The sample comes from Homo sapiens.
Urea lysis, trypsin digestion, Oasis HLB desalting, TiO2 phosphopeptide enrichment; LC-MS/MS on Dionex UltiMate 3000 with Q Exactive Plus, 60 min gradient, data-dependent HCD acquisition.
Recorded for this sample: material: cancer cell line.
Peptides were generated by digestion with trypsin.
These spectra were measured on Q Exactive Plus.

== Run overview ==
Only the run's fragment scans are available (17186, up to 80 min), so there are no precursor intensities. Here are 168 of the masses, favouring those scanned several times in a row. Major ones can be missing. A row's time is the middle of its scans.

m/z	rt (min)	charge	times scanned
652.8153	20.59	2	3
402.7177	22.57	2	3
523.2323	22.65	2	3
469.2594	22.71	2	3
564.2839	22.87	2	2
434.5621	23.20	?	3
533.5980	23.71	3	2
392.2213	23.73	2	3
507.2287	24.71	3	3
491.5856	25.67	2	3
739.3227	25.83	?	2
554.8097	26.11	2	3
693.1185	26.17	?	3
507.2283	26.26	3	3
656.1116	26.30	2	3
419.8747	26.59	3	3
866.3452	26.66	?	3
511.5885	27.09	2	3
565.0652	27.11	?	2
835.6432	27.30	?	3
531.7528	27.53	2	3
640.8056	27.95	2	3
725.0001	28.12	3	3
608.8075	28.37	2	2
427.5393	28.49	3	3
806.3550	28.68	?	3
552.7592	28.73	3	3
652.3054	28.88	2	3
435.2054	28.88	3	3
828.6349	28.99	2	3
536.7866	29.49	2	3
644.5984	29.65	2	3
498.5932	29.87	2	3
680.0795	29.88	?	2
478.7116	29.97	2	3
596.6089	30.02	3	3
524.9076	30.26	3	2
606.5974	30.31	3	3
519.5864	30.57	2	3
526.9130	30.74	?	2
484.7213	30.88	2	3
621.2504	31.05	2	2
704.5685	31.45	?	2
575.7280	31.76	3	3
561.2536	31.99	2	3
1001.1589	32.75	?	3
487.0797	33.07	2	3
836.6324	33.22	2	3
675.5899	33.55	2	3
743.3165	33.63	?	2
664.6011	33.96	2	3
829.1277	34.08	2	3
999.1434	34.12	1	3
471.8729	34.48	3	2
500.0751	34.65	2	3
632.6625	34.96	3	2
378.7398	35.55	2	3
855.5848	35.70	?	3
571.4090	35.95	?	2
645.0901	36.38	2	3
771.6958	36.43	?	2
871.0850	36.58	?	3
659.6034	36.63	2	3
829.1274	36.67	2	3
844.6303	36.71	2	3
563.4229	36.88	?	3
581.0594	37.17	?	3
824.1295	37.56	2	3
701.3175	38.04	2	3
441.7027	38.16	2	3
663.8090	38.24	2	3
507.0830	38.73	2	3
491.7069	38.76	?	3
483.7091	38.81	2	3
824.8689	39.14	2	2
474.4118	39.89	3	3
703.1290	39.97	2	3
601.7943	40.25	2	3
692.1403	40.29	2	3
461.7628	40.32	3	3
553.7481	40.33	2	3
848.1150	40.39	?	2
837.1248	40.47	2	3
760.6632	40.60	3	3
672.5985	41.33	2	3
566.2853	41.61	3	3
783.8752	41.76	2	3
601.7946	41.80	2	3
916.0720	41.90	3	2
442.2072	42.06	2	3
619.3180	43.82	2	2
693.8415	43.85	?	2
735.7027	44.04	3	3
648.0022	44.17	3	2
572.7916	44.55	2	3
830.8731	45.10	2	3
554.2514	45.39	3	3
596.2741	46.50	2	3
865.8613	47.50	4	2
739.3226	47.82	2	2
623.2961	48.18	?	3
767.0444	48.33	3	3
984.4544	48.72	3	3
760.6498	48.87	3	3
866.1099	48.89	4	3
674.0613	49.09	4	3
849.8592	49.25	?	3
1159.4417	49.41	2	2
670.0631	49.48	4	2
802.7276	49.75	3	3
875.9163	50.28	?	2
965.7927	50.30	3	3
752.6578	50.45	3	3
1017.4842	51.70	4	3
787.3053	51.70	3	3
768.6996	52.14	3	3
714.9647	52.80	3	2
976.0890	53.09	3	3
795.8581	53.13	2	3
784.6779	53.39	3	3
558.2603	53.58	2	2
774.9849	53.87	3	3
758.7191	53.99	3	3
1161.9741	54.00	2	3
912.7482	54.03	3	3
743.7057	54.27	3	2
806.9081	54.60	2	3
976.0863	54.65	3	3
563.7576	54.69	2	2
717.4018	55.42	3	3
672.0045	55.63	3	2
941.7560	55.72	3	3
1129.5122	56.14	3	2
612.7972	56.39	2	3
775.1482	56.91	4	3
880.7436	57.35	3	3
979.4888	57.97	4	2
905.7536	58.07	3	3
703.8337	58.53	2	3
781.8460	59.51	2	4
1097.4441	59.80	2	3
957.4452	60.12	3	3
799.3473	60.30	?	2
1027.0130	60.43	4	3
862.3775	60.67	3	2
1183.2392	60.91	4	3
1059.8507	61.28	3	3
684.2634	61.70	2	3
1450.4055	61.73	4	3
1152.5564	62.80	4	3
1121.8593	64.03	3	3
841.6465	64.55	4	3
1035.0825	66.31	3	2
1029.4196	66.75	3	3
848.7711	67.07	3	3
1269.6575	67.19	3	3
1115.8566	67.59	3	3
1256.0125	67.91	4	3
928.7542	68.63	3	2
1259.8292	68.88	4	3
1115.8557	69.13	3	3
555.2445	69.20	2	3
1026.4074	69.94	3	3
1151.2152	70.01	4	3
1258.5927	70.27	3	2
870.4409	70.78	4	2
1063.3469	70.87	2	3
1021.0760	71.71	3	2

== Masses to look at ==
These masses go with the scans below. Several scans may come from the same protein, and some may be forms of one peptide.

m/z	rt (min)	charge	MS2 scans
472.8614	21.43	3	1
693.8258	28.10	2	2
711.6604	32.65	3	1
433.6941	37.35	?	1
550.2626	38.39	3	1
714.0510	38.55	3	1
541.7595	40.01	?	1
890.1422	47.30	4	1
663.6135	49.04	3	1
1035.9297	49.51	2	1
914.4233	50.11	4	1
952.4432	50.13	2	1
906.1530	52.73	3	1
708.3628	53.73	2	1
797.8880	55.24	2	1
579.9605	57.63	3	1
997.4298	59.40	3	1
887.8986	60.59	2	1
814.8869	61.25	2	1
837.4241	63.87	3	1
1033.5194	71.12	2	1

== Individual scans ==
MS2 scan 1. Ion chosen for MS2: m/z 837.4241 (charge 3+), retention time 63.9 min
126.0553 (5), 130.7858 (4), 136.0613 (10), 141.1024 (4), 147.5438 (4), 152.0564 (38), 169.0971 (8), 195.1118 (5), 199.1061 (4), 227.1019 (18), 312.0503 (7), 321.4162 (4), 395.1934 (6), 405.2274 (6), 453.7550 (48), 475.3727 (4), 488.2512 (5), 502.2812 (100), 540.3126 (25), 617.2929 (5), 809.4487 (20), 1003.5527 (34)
Interpreted peaks:
141.1024  internal PA-28
169.0971  internal PA
195.1118  internal PP
199.1061  internal TP
227.1019  internal PE
395.1934  internal PAPE
405.2274  y8(2+)
453.7550  y9(2+)
502.2812  y10(2+)
540.3126  y5
809.4487  y8
1003.5527  y10
Best match: T[+79.9663]VSFSAIEVVPAPEPPPATPPQAK [25%] / TVSFS[+79.9663]AIEVVPAPEPPPATPPQAK [15%] / TVS[+79.9663]FSAIEVVPAPEPPPATPPQAK [15%]
The fragments leave the site open.

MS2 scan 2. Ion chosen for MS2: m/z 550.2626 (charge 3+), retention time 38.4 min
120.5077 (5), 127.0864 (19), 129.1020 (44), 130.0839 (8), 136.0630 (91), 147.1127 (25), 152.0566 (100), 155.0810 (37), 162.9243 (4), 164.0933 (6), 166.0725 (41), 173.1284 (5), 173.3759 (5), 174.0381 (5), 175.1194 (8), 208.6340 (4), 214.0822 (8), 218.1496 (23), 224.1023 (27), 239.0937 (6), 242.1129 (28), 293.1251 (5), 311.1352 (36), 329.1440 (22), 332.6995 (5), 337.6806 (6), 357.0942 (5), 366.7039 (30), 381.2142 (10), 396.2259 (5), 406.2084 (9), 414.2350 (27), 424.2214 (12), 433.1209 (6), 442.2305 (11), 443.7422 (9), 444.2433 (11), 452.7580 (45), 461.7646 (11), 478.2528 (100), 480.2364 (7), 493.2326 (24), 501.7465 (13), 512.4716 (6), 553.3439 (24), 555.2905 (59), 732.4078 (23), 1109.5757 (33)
Interpreted peaks:
127.0864  a2
129.1020  y1-18
130.0839  y1-17
147.1127  y1
155.0810  b2
218.1496  y2
224.1023  b3-18
242.1129  b3
311.1352  b4-18
329.1440  b4
366.7039  y6(2+)
381.2142  y3
414.2350  a5
424.2214  b5-18
442.2305  b5
443.7422  y8(2+)
478.2528  y9-98(2+)
555.2905  y11-98(2+)
732.4078  y6
1109.5757  y11-98
Best match: PGSSIPGS[+79.9663]PGHTIYAK [99%]

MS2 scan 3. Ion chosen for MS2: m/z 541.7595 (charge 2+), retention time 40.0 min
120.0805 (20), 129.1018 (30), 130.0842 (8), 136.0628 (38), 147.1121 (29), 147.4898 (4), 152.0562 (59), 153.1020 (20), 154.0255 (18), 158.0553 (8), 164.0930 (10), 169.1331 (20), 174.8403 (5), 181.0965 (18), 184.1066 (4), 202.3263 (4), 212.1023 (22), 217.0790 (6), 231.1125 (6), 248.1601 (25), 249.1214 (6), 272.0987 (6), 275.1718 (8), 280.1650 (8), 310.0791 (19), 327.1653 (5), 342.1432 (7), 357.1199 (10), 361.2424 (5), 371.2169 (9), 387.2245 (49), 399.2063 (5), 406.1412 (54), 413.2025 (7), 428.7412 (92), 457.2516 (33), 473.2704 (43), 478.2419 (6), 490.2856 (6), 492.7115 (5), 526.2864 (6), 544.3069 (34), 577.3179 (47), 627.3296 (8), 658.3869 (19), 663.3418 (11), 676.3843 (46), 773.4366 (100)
Interpreted peaks:
129.1018  y1-18
130.0842  y1-17
147.1121  y1
212.1023  b3-98
217.0790  internal SE
248.1601  y2
310.0791  b3
361.2424  y3
387.2245  y7(2+)
413.2025  internal PVSE
428.7412  y8-98(2+)
457.2516  y9-98(2+)
490.2856  y4
526.2864  internal PVSEL
577.3179  y5
627.3296  internal PVSELT
676.3843  y6
773.4366  y7
Best match: AGT[+79.9663]PVSELTK [99%]

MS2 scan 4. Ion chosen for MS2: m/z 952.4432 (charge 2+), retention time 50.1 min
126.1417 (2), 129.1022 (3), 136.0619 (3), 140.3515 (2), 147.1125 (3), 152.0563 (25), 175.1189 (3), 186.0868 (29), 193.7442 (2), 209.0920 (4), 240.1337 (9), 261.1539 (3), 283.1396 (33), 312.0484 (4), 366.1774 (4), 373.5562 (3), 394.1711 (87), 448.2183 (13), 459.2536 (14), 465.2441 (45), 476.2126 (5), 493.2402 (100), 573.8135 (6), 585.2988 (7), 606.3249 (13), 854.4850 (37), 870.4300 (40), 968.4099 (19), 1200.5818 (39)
Interpreted peaks:
129.1022  y1-18
147.1125  y1
186.0868  internal GQ
209.0920  b2
261.1539  y2
283.1396  internal PGQ
366.1774  a4
394.1711  b4
459.2536  y4
465.2441  a5
476.2126  b5-17
493.2402  b5
585.2988  y6-98
606.3249  b6
870.4300  y9-98
968.4099  y9
1200.5818  y13-98
Best match: [-17.0265]-QPGQVIGATTPSTGS[+79.9663]PTNK [90%]

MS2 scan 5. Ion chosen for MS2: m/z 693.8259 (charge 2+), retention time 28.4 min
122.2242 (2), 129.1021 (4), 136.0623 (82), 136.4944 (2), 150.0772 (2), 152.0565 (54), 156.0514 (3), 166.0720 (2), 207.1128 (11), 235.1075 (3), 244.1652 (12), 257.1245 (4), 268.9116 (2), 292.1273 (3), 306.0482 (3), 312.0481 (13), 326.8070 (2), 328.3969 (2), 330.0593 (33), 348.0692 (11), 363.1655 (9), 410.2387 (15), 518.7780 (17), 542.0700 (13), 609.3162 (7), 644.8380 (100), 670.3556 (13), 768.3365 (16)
Interpreted peaks:
129.1021  y1-18
207.1128  a2
235.1075  b2
244.1652  y2
257.1245  internal QQ
292.1273  internal YQ
363.1655  b3
410.2387  y4-98
609.3162  y10-98(2+)
644.8380  parent-98(2+)
670.3556  y6-98
768.3365  y6
Best match: AYQQKPYPS[+79.9663]PK [99%]

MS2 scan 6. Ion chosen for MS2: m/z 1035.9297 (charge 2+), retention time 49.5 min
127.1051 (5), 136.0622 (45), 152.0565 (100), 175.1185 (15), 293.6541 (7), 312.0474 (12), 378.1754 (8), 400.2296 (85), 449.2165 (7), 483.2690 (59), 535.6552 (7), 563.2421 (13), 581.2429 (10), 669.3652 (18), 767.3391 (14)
Interpreted peaks:
175.1185  y1
400.2296  y3
483.2690  y4-98
563.2421  y4-18
581.2429  y4
669.3652  y6-98
767.3391  y6
Best match: [-17.0265]-QGSITS[+79.9663]PQANEQSVT[+79.9663]PQR [40%] / [-17.0265]-QGSIT[+79.9663]SPQANEQSVT[+79.9663]PQR [15%] / [-17.0265]-QGS[+79.9663]ITSPQANEQSVT[+79.9663]PQR [5%]
The fragments leave the site open.

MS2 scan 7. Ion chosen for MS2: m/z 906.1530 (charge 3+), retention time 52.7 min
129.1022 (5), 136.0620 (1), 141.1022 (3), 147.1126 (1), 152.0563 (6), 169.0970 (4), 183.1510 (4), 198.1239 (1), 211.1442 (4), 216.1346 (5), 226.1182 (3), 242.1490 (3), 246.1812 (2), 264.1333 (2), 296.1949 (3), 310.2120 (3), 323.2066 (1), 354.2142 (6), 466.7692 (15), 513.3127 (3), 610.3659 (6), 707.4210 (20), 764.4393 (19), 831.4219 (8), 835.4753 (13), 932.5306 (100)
Interpreted peaks:
141.1022  internal PA-28
169.0970  internal PA
183.1510  internal PI-28
198.1239  b2-18
211.1442  internal PI
216.1346  b2
226.1182  internal PQ
242.1490  internal IQ
310.2120  internal VPI
323.2066  internal PPK
354.2142  y6(2+)
466.7692  y9(2+)
513.3127  y4
610.3659  y5
707.4210  y6
764.4393  y7
835.4753  y8
932.5306  y9
Best match: SKS[+79.9663]PPKVPIVIQDDSLPAGPPPQIR [70%] / SKSPPKVPIVIQDDS[+79.9663]LPAGPPPQIR [15%]
The fragments leave the site open.

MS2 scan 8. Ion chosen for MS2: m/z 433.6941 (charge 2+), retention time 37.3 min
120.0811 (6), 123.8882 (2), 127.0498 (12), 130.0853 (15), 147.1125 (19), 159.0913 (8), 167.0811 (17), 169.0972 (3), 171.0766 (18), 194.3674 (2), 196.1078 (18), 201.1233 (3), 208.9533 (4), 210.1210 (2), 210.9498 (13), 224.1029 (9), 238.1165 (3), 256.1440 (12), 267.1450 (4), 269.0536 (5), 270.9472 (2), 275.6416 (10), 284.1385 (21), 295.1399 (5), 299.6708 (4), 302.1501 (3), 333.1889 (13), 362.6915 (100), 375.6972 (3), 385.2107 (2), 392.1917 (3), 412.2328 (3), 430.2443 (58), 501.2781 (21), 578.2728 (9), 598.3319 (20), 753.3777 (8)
Interpreted peaks:
130.0853  y1-17
147.1125  y1
159.0913  W immonium
171.0766  b2-98
269.0536  b2
299.6708  y5(2+)
333.1889  y2
412.2328  y3-18
430.2443  y3
501.2781  y4
598.3319  y5
Best match: TS[+79.9663]PAPWK [75%] / T[+79.9663]SPAPWK [25%]
The fragments leave the site open.

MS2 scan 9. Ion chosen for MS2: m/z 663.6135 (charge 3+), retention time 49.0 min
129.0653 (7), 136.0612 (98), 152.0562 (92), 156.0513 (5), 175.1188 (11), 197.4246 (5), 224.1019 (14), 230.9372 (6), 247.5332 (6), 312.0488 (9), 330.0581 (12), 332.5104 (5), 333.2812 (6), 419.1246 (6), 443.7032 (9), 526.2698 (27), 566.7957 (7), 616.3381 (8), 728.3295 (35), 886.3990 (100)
Interpreted peaks:
175.1188  y1
443.7032  y8(2+)
526.2698  y4
728.3295  y6
886.3990  y8
Best match: SSS[+79.9663]M[+15.9949]SSIDLVSASDDVHR [15%] / SSSM[+15.9949]S[+79.9663]SIDLVSASDDVHR [15%] / SSSM[+15.9949]SS[+79.9663]IDLVSASDDVHR [10%] / SS[+79.9663]SM[+15.9949]SSIDLVSASDDVHR [10%]
The fragments leave the site open.

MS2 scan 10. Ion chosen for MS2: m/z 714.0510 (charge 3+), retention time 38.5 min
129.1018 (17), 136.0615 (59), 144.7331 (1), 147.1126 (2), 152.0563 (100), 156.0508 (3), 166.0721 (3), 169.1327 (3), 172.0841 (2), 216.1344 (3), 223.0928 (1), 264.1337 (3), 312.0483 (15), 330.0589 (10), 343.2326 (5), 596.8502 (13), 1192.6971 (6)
Interpreted peaks:
129.1018  y1-18
147.1126  y1
216.1344  b2
343.2326  y3
596.8502  y12(2+)
1192.6971  y12
Best match: KSPSGPVKS[+79.9663]PPLSPVGTTPVK [35%] / KSPS[+79.9663]GPVKSPPLSPVGTTPVK [15%]
The fragments leave the site open.

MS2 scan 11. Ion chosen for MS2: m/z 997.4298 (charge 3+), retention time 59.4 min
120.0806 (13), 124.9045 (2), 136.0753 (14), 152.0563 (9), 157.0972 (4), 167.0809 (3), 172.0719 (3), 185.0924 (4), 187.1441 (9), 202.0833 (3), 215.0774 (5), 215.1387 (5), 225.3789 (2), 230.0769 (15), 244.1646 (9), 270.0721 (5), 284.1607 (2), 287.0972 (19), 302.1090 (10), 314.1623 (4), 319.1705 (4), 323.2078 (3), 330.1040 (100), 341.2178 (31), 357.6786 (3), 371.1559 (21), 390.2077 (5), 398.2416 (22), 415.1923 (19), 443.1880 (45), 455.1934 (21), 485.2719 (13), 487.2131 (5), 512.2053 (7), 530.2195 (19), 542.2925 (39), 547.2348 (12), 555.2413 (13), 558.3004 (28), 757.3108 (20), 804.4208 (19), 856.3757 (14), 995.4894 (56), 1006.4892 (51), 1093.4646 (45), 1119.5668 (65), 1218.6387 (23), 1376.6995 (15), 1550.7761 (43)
Interpreted peaks:
120.0806  F immonium
136.0753  Y immonium
187.1441  a2
215.1387  b2
284.1607  b3-18
314.1623  y7-98(2+)
319.1705  y3
357.6786  y8-98(2+)
371.1559  internal PTGD
390.2077  y4
455.1934  y9(2+)
547.2348  y11(2+)
555.2413  internal PSPTGD
558.3004  y6
995.4894  y11-98
1093.4646  y11
Best match: TISIDENMEPSPTGDFYPSPSS[+79.9663]PAAGSR [80%] / TISIDENMEPSPTGDFYPSPS[+79.9663]SPAAGSR [10%]
The fragments leave the site open.

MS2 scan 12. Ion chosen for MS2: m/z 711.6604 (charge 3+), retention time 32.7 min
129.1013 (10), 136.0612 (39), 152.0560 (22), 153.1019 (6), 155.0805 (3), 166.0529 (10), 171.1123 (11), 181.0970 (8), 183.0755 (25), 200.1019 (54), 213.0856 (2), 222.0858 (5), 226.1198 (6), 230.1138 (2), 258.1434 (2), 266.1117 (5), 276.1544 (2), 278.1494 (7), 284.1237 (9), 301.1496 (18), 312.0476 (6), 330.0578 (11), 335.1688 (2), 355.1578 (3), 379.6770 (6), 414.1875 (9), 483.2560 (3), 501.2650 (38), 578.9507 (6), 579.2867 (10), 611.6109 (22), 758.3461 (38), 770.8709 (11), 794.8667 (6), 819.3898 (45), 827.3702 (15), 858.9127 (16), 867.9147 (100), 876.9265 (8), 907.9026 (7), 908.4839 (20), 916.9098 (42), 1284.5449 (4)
Interpreted peaks:
129.1013  y1-18
155.0805  internal PG
183.0755  b2-17
200.1019  b2
226.1198  internal PQ
230.1138  internal QT
258.1434  y2-18
276.1544  y2
284.1237  b3-17
301.1496  b3
355.1578  internal PQE
379.6770  y6(2+)
414.1875  y7-98(2+)
483.2560  y4-18
501.2650  y4
611.6109  y17(3+)
758.3461  y6
770.8709  y15-98(2+)
827.3702  y7-98
907.9026  y17-18(2+)
916.9098  y17(2+)
Best match: AQTPPGPSLSGSKS[+79.9663]PC[+57.0215]PQEK [85%]

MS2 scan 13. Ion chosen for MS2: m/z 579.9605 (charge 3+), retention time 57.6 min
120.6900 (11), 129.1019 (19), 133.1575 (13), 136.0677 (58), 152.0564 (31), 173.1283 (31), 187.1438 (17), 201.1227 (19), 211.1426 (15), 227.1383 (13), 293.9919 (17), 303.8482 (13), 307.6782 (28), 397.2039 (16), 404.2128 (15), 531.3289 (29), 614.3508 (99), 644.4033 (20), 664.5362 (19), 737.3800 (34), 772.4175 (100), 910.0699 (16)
Interpreted peaks:
129.1019  y1-18
173.1283  a2
201.1227  b2
211.1426  internal PL
307.6782  y6(2+)
397.2039  internal PLEG
404.2128  y4
614.3508  y6
772.4175  y8
Best match: SLSS[+79.9663]PTVTLSAPLEGAK [60%] / SLS[+79.9663]SPTVTLSAPLEGAK [15%] / SLSSPT[+79.9663]VTLSAPLEGAK [10%]
The fragments leave the site open.

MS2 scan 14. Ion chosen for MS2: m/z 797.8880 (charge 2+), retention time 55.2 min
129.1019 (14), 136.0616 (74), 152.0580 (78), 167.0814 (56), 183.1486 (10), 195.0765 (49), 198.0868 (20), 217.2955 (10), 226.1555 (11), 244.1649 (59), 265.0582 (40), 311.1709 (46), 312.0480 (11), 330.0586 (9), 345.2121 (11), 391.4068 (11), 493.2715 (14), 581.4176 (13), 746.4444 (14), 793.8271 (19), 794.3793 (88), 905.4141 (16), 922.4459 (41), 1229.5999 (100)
Interpreted peaks:
129.1019  y1-18
226.1555  y2-18
244.1649  y2
345.2121  y3
794.3793  y7
905.4141  y8-17
922.4459  y8
Best match: VVPS[+79.9663]PLQFC[+57.0215]AATPK [90%]

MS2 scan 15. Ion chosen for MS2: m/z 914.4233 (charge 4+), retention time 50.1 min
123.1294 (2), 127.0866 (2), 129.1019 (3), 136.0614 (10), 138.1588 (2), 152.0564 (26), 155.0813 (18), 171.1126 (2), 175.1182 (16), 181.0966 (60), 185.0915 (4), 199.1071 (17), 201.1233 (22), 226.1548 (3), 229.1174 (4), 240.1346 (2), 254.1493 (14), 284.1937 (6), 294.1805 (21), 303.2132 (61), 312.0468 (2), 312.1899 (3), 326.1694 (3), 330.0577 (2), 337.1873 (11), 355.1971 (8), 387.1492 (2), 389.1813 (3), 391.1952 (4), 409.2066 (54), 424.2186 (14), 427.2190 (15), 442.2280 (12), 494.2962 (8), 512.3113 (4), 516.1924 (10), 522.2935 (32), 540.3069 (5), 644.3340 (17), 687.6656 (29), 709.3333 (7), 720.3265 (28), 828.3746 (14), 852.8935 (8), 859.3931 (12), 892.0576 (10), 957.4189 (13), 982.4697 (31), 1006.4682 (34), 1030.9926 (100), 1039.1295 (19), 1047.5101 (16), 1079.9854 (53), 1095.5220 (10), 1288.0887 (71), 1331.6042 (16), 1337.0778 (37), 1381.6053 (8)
Interpreted peaks:
127.0866  internal PG-28
155.0813  internal PG
171.1126  internal PT-28
175.1182  y1
181.0966  internal PT-18
185.0915  internal SP
199.1071  internal PT
201.1233  a2
229.1174  b2
254.1493  internal PGV
294.1805  internal LPT-18
303.2132  y2
312.1899  internal LPT
326.1694  b3
355.1971  internal PGVT
387.1492  internal PSSD
409.2066  b4-18
427.2190  b4
442.2280  internal PGVTS
516.1924  internal PSSDE
522.2935  b5-18
540.3069  b5
644.3340  y5
720.3265  y18(3+)
852.8935  y14(2+)
892.0576  y23(3+)
982.4697  y17-98(2+)
1030.9926  y18-98(2+)
1039.1295  y28(3+)
1079.9854  y18(2+)
1095.5220  y19-98(2+)
Best match: DLPTIPGVTSPSSDEPPMEASQSHLRNS[+79.9663]PEDKR [70%] / DLPTIPGVTSPSSDEPPMEASQS[+79.9663]HLRNSPEDKR [10%] / DLPTIPGVTSPSSDEPPMEAS[+79.9663]QSHLRNSPEDKR [10%]
The fragments leave the site open.

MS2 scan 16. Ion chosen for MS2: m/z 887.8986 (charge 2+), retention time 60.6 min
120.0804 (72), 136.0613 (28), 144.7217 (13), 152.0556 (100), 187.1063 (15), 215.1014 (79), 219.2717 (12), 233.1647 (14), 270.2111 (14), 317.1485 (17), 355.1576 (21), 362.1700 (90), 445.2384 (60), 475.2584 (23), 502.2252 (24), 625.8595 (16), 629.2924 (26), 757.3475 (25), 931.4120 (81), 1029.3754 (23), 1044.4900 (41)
Interpreted peaks:
120.0804  F immonium
187.1063  a2
215.1014  b2
362.1700  b3
445.2384  y4
475.2584  b4
629.2924  y6-98
757.3475  y8-98
931.4120  y10-98
1029.3754  y10
1044.4900  y11-98
Best match: DVFLSAISSGADS[+79.9663]PNSK [95%]

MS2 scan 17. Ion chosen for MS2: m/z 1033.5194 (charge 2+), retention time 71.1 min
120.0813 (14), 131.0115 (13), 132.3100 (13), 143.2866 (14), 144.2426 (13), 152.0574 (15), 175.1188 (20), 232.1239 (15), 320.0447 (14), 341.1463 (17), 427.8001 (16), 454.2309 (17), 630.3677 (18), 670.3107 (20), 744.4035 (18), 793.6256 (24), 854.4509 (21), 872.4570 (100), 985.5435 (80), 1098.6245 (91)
Interpreted peaks:
120.0813  F immonium
175.1188  y1
341.1463  internal PEN
454.2309  internal PENI
744.4035  y6
854.4509  y7-18
872.4570  y7
985.5435  y8
1098.6245  y9
Best match: LSFS[+79.9663]PENILIQNQDIVR [75%] / LS[+79.9663]FSPENILIQNQDIVR [10%]
The fragments leave the site open.

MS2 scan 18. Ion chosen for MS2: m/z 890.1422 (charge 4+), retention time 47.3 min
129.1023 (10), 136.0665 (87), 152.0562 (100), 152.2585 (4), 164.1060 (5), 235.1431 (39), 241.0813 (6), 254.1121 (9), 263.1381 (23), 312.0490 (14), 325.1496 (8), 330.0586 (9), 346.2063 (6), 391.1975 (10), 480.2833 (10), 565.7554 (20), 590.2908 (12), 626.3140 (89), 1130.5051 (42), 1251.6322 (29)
Interpreted peaks:
129.1023  y1-18
235.1431  a2
263.1381  b2
391.1975  b3
480.2833  y4
626.3140  y11(2+)
1251.6322  y11
Best match: YVQEQDSGQSGS[+79.9663]PSHNDPAKNPPGYLEDSFVK [35%] / YVQEQDSGQSGSPS[+79.9663]HNDPAKNPPGYLEDSFVK [10%] / YVQEQDSGQS[+79.9663]GSPSHNDPAKNPPGYLEDSFVK [10%] / YVQEQDS[+79.9663]GQSGSPSHNDPAKNPPGYLEDSFVK [5%]
The fragments leave the site open.

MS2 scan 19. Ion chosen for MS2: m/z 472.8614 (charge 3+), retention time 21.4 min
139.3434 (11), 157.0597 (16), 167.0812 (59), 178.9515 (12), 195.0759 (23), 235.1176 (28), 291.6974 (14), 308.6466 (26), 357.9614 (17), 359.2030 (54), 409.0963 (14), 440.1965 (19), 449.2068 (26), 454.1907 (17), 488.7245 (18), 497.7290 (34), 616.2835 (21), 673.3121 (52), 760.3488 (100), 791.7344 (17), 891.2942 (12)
Interpreted peaks:
157.0597  b2-98
235.1176  internal PH
308.6466  y5(2+)
359.2030  y3
440.1965  parent-98(3+)
449.2068  y8(2+)
488.7245  y9-18(2+)
497.7290  y9(2+)
616.2835  y5
673.3121  y6
760.3488  y7
Best match: SS[+79.9663]PAPHSGPC[+57.0215]PSR [80%] / S[+79.9663]SPAPHSGPC[+57.0215]PSR [20%]
The fragments leave the site open.

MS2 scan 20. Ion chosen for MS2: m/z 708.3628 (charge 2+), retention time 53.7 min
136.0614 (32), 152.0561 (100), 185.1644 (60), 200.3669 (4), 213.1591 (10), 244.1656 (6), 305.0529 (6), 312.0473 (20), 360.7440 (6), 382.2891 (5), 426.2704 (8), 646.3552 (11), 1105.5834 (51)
Interpreted peaks:
185.1644  a2
213.1591  b2
244.1656  y2
426.2704  y4-98
646.3552  y6-98
1105.5834  y11-98
Best match: VISGTTLGYLS[+79.9663]PK [90%]

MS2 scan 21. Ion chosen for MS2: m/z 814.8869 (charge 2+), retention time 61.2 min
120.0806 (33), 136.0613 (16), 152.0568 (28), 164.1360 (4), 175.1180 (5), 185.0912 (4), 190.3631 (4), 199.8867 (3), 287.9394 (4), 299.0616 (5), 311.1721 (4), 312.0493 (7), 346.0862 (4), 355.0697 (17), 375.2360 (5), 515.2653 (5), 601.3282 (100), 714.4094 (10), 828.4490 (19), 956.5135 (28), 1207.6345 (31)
Interpreted peaks:
120.0806  F immonium
175.1180  y1
375.2360  y3
601.3282  y5
714.4094  y6
828.4490  y7
956.5135  y8
Best match: SAFS[+79.9663]SLQNIPESLR [40%] / SAFSS[+79.9663]LQNIPESLR [30%] / S[+79.9663]AFSSLQNIPESLR [20%]
The fragments leave the site open.

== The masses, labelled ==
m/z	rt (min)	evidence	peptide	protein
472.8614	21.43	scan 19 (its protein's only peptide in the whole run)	SS[+79.9663]PAPHSGPC[+57.0215]PSR (site uncertain)	PRR5 (rests on one peptide)
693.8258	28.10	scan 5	AYQQKPYPS[+79.9663]PK	CUX1
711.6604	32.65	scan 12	AQTPPGPSLSGSKS[+79.9663]PC[+57.0215]PQEK	SRRM2
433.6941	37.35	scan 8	TS[+79.9663]PAPWK (site uncertain)	SRRM2
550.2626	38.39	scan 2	PGSSIPGS[+79.9663]PGHTIYAK	ABLIM1
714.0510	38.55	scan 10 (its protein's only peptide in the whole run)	KSPSGPVKS[+79.9663]PPLSPVGTTPVK (only a guess)	C2orf49, if the peptide is right (rests on one peptide)
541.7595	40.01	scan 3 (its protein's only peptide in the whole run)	AGT[+79.9663]PVSELTK	N4BP1 (rests on one peptide)
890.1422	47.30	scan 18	YVQEQDSGQSGS[+79.9663]PSHNDPAKNPPGYLEDSFVK (only a guess)	NFIB, if the peptide is right
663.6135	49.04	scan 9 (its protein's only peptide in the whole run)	SSS[+79.9663]M[+15.9949]SSIDLVSASDDVHR (only a guess)	CERT1, if the peptide is right (rests on one peptide)
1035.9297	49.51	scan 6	[-17.0265]-QGSITS[+79.9663]PQANEQSVT[+79.9663]PQR (only a guess)	SRRM2, if the peptide is right
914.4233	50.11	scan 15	DLPTIPGVTSPSSDEPPMEASQSHLRNS[+79.9663]PEDKR (site uncertain)	EIF4EBP1
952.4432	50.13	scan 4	[-17.0265]-QPGQVIGATTPSTGS[+79.9663]PTNK	YEATS2
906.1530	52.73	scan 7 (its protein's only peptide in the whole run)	SKS[+79.9663]PPKVPIVIQDDSLPAGPPPQIR (site uncertain)	SZRD1 (rests on one peptide)
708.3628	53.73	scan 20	VISGTTLGYLS[+79.9663]PK	STAU2
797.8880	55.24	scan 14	VVPS[+79.9663]PLQFC[+57.0215]AATPK	ICE1
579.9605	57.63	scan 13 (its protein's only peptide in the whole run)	SLSS[+79.9663]PTVTLSAPLEGAK (site uncertain)	NEDD4L (or a close relative) (rests on one peptide)
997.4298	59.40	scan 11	TISIDENMEPSPTGDFYPSPSS[+79.9663]PAAGSR (site uncertain)	NFIB
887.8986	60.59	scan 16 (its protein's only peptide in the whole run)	DVFLSAISSGADS[+79.9663]PNSK	TDRD7 (rests on one peptide)
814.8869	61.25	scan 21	SAFS[+79.9663]SLQNIPESLR (site uncertain)	SHROOM3
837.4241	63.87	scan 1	T[+79.9663]VSFSAIEVVPAPEPPPATPPQAK (only a guess)	SETD1A, if the peptide is right
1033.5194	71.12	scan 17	LSFS[+79.9663]PENILIQNQDIVR (site uncertain)	ICE1

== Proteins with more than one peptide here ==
- Scans 8 and 12: 2 peptides of Serine/arginine repetitive matrix protein 2 (SRRM2, Q9UQ35). These scans cover residues 1001-1020 and 1856-1862 of its 2752 residues. Scan 6 may belong here too.
- Scans 14 and 17: 2 peptides of Little elongation complex subunit 1 (ICE1, Q9Y2F5). These scans cover residues 957-973 and 1709-1722 of its 2266 residues.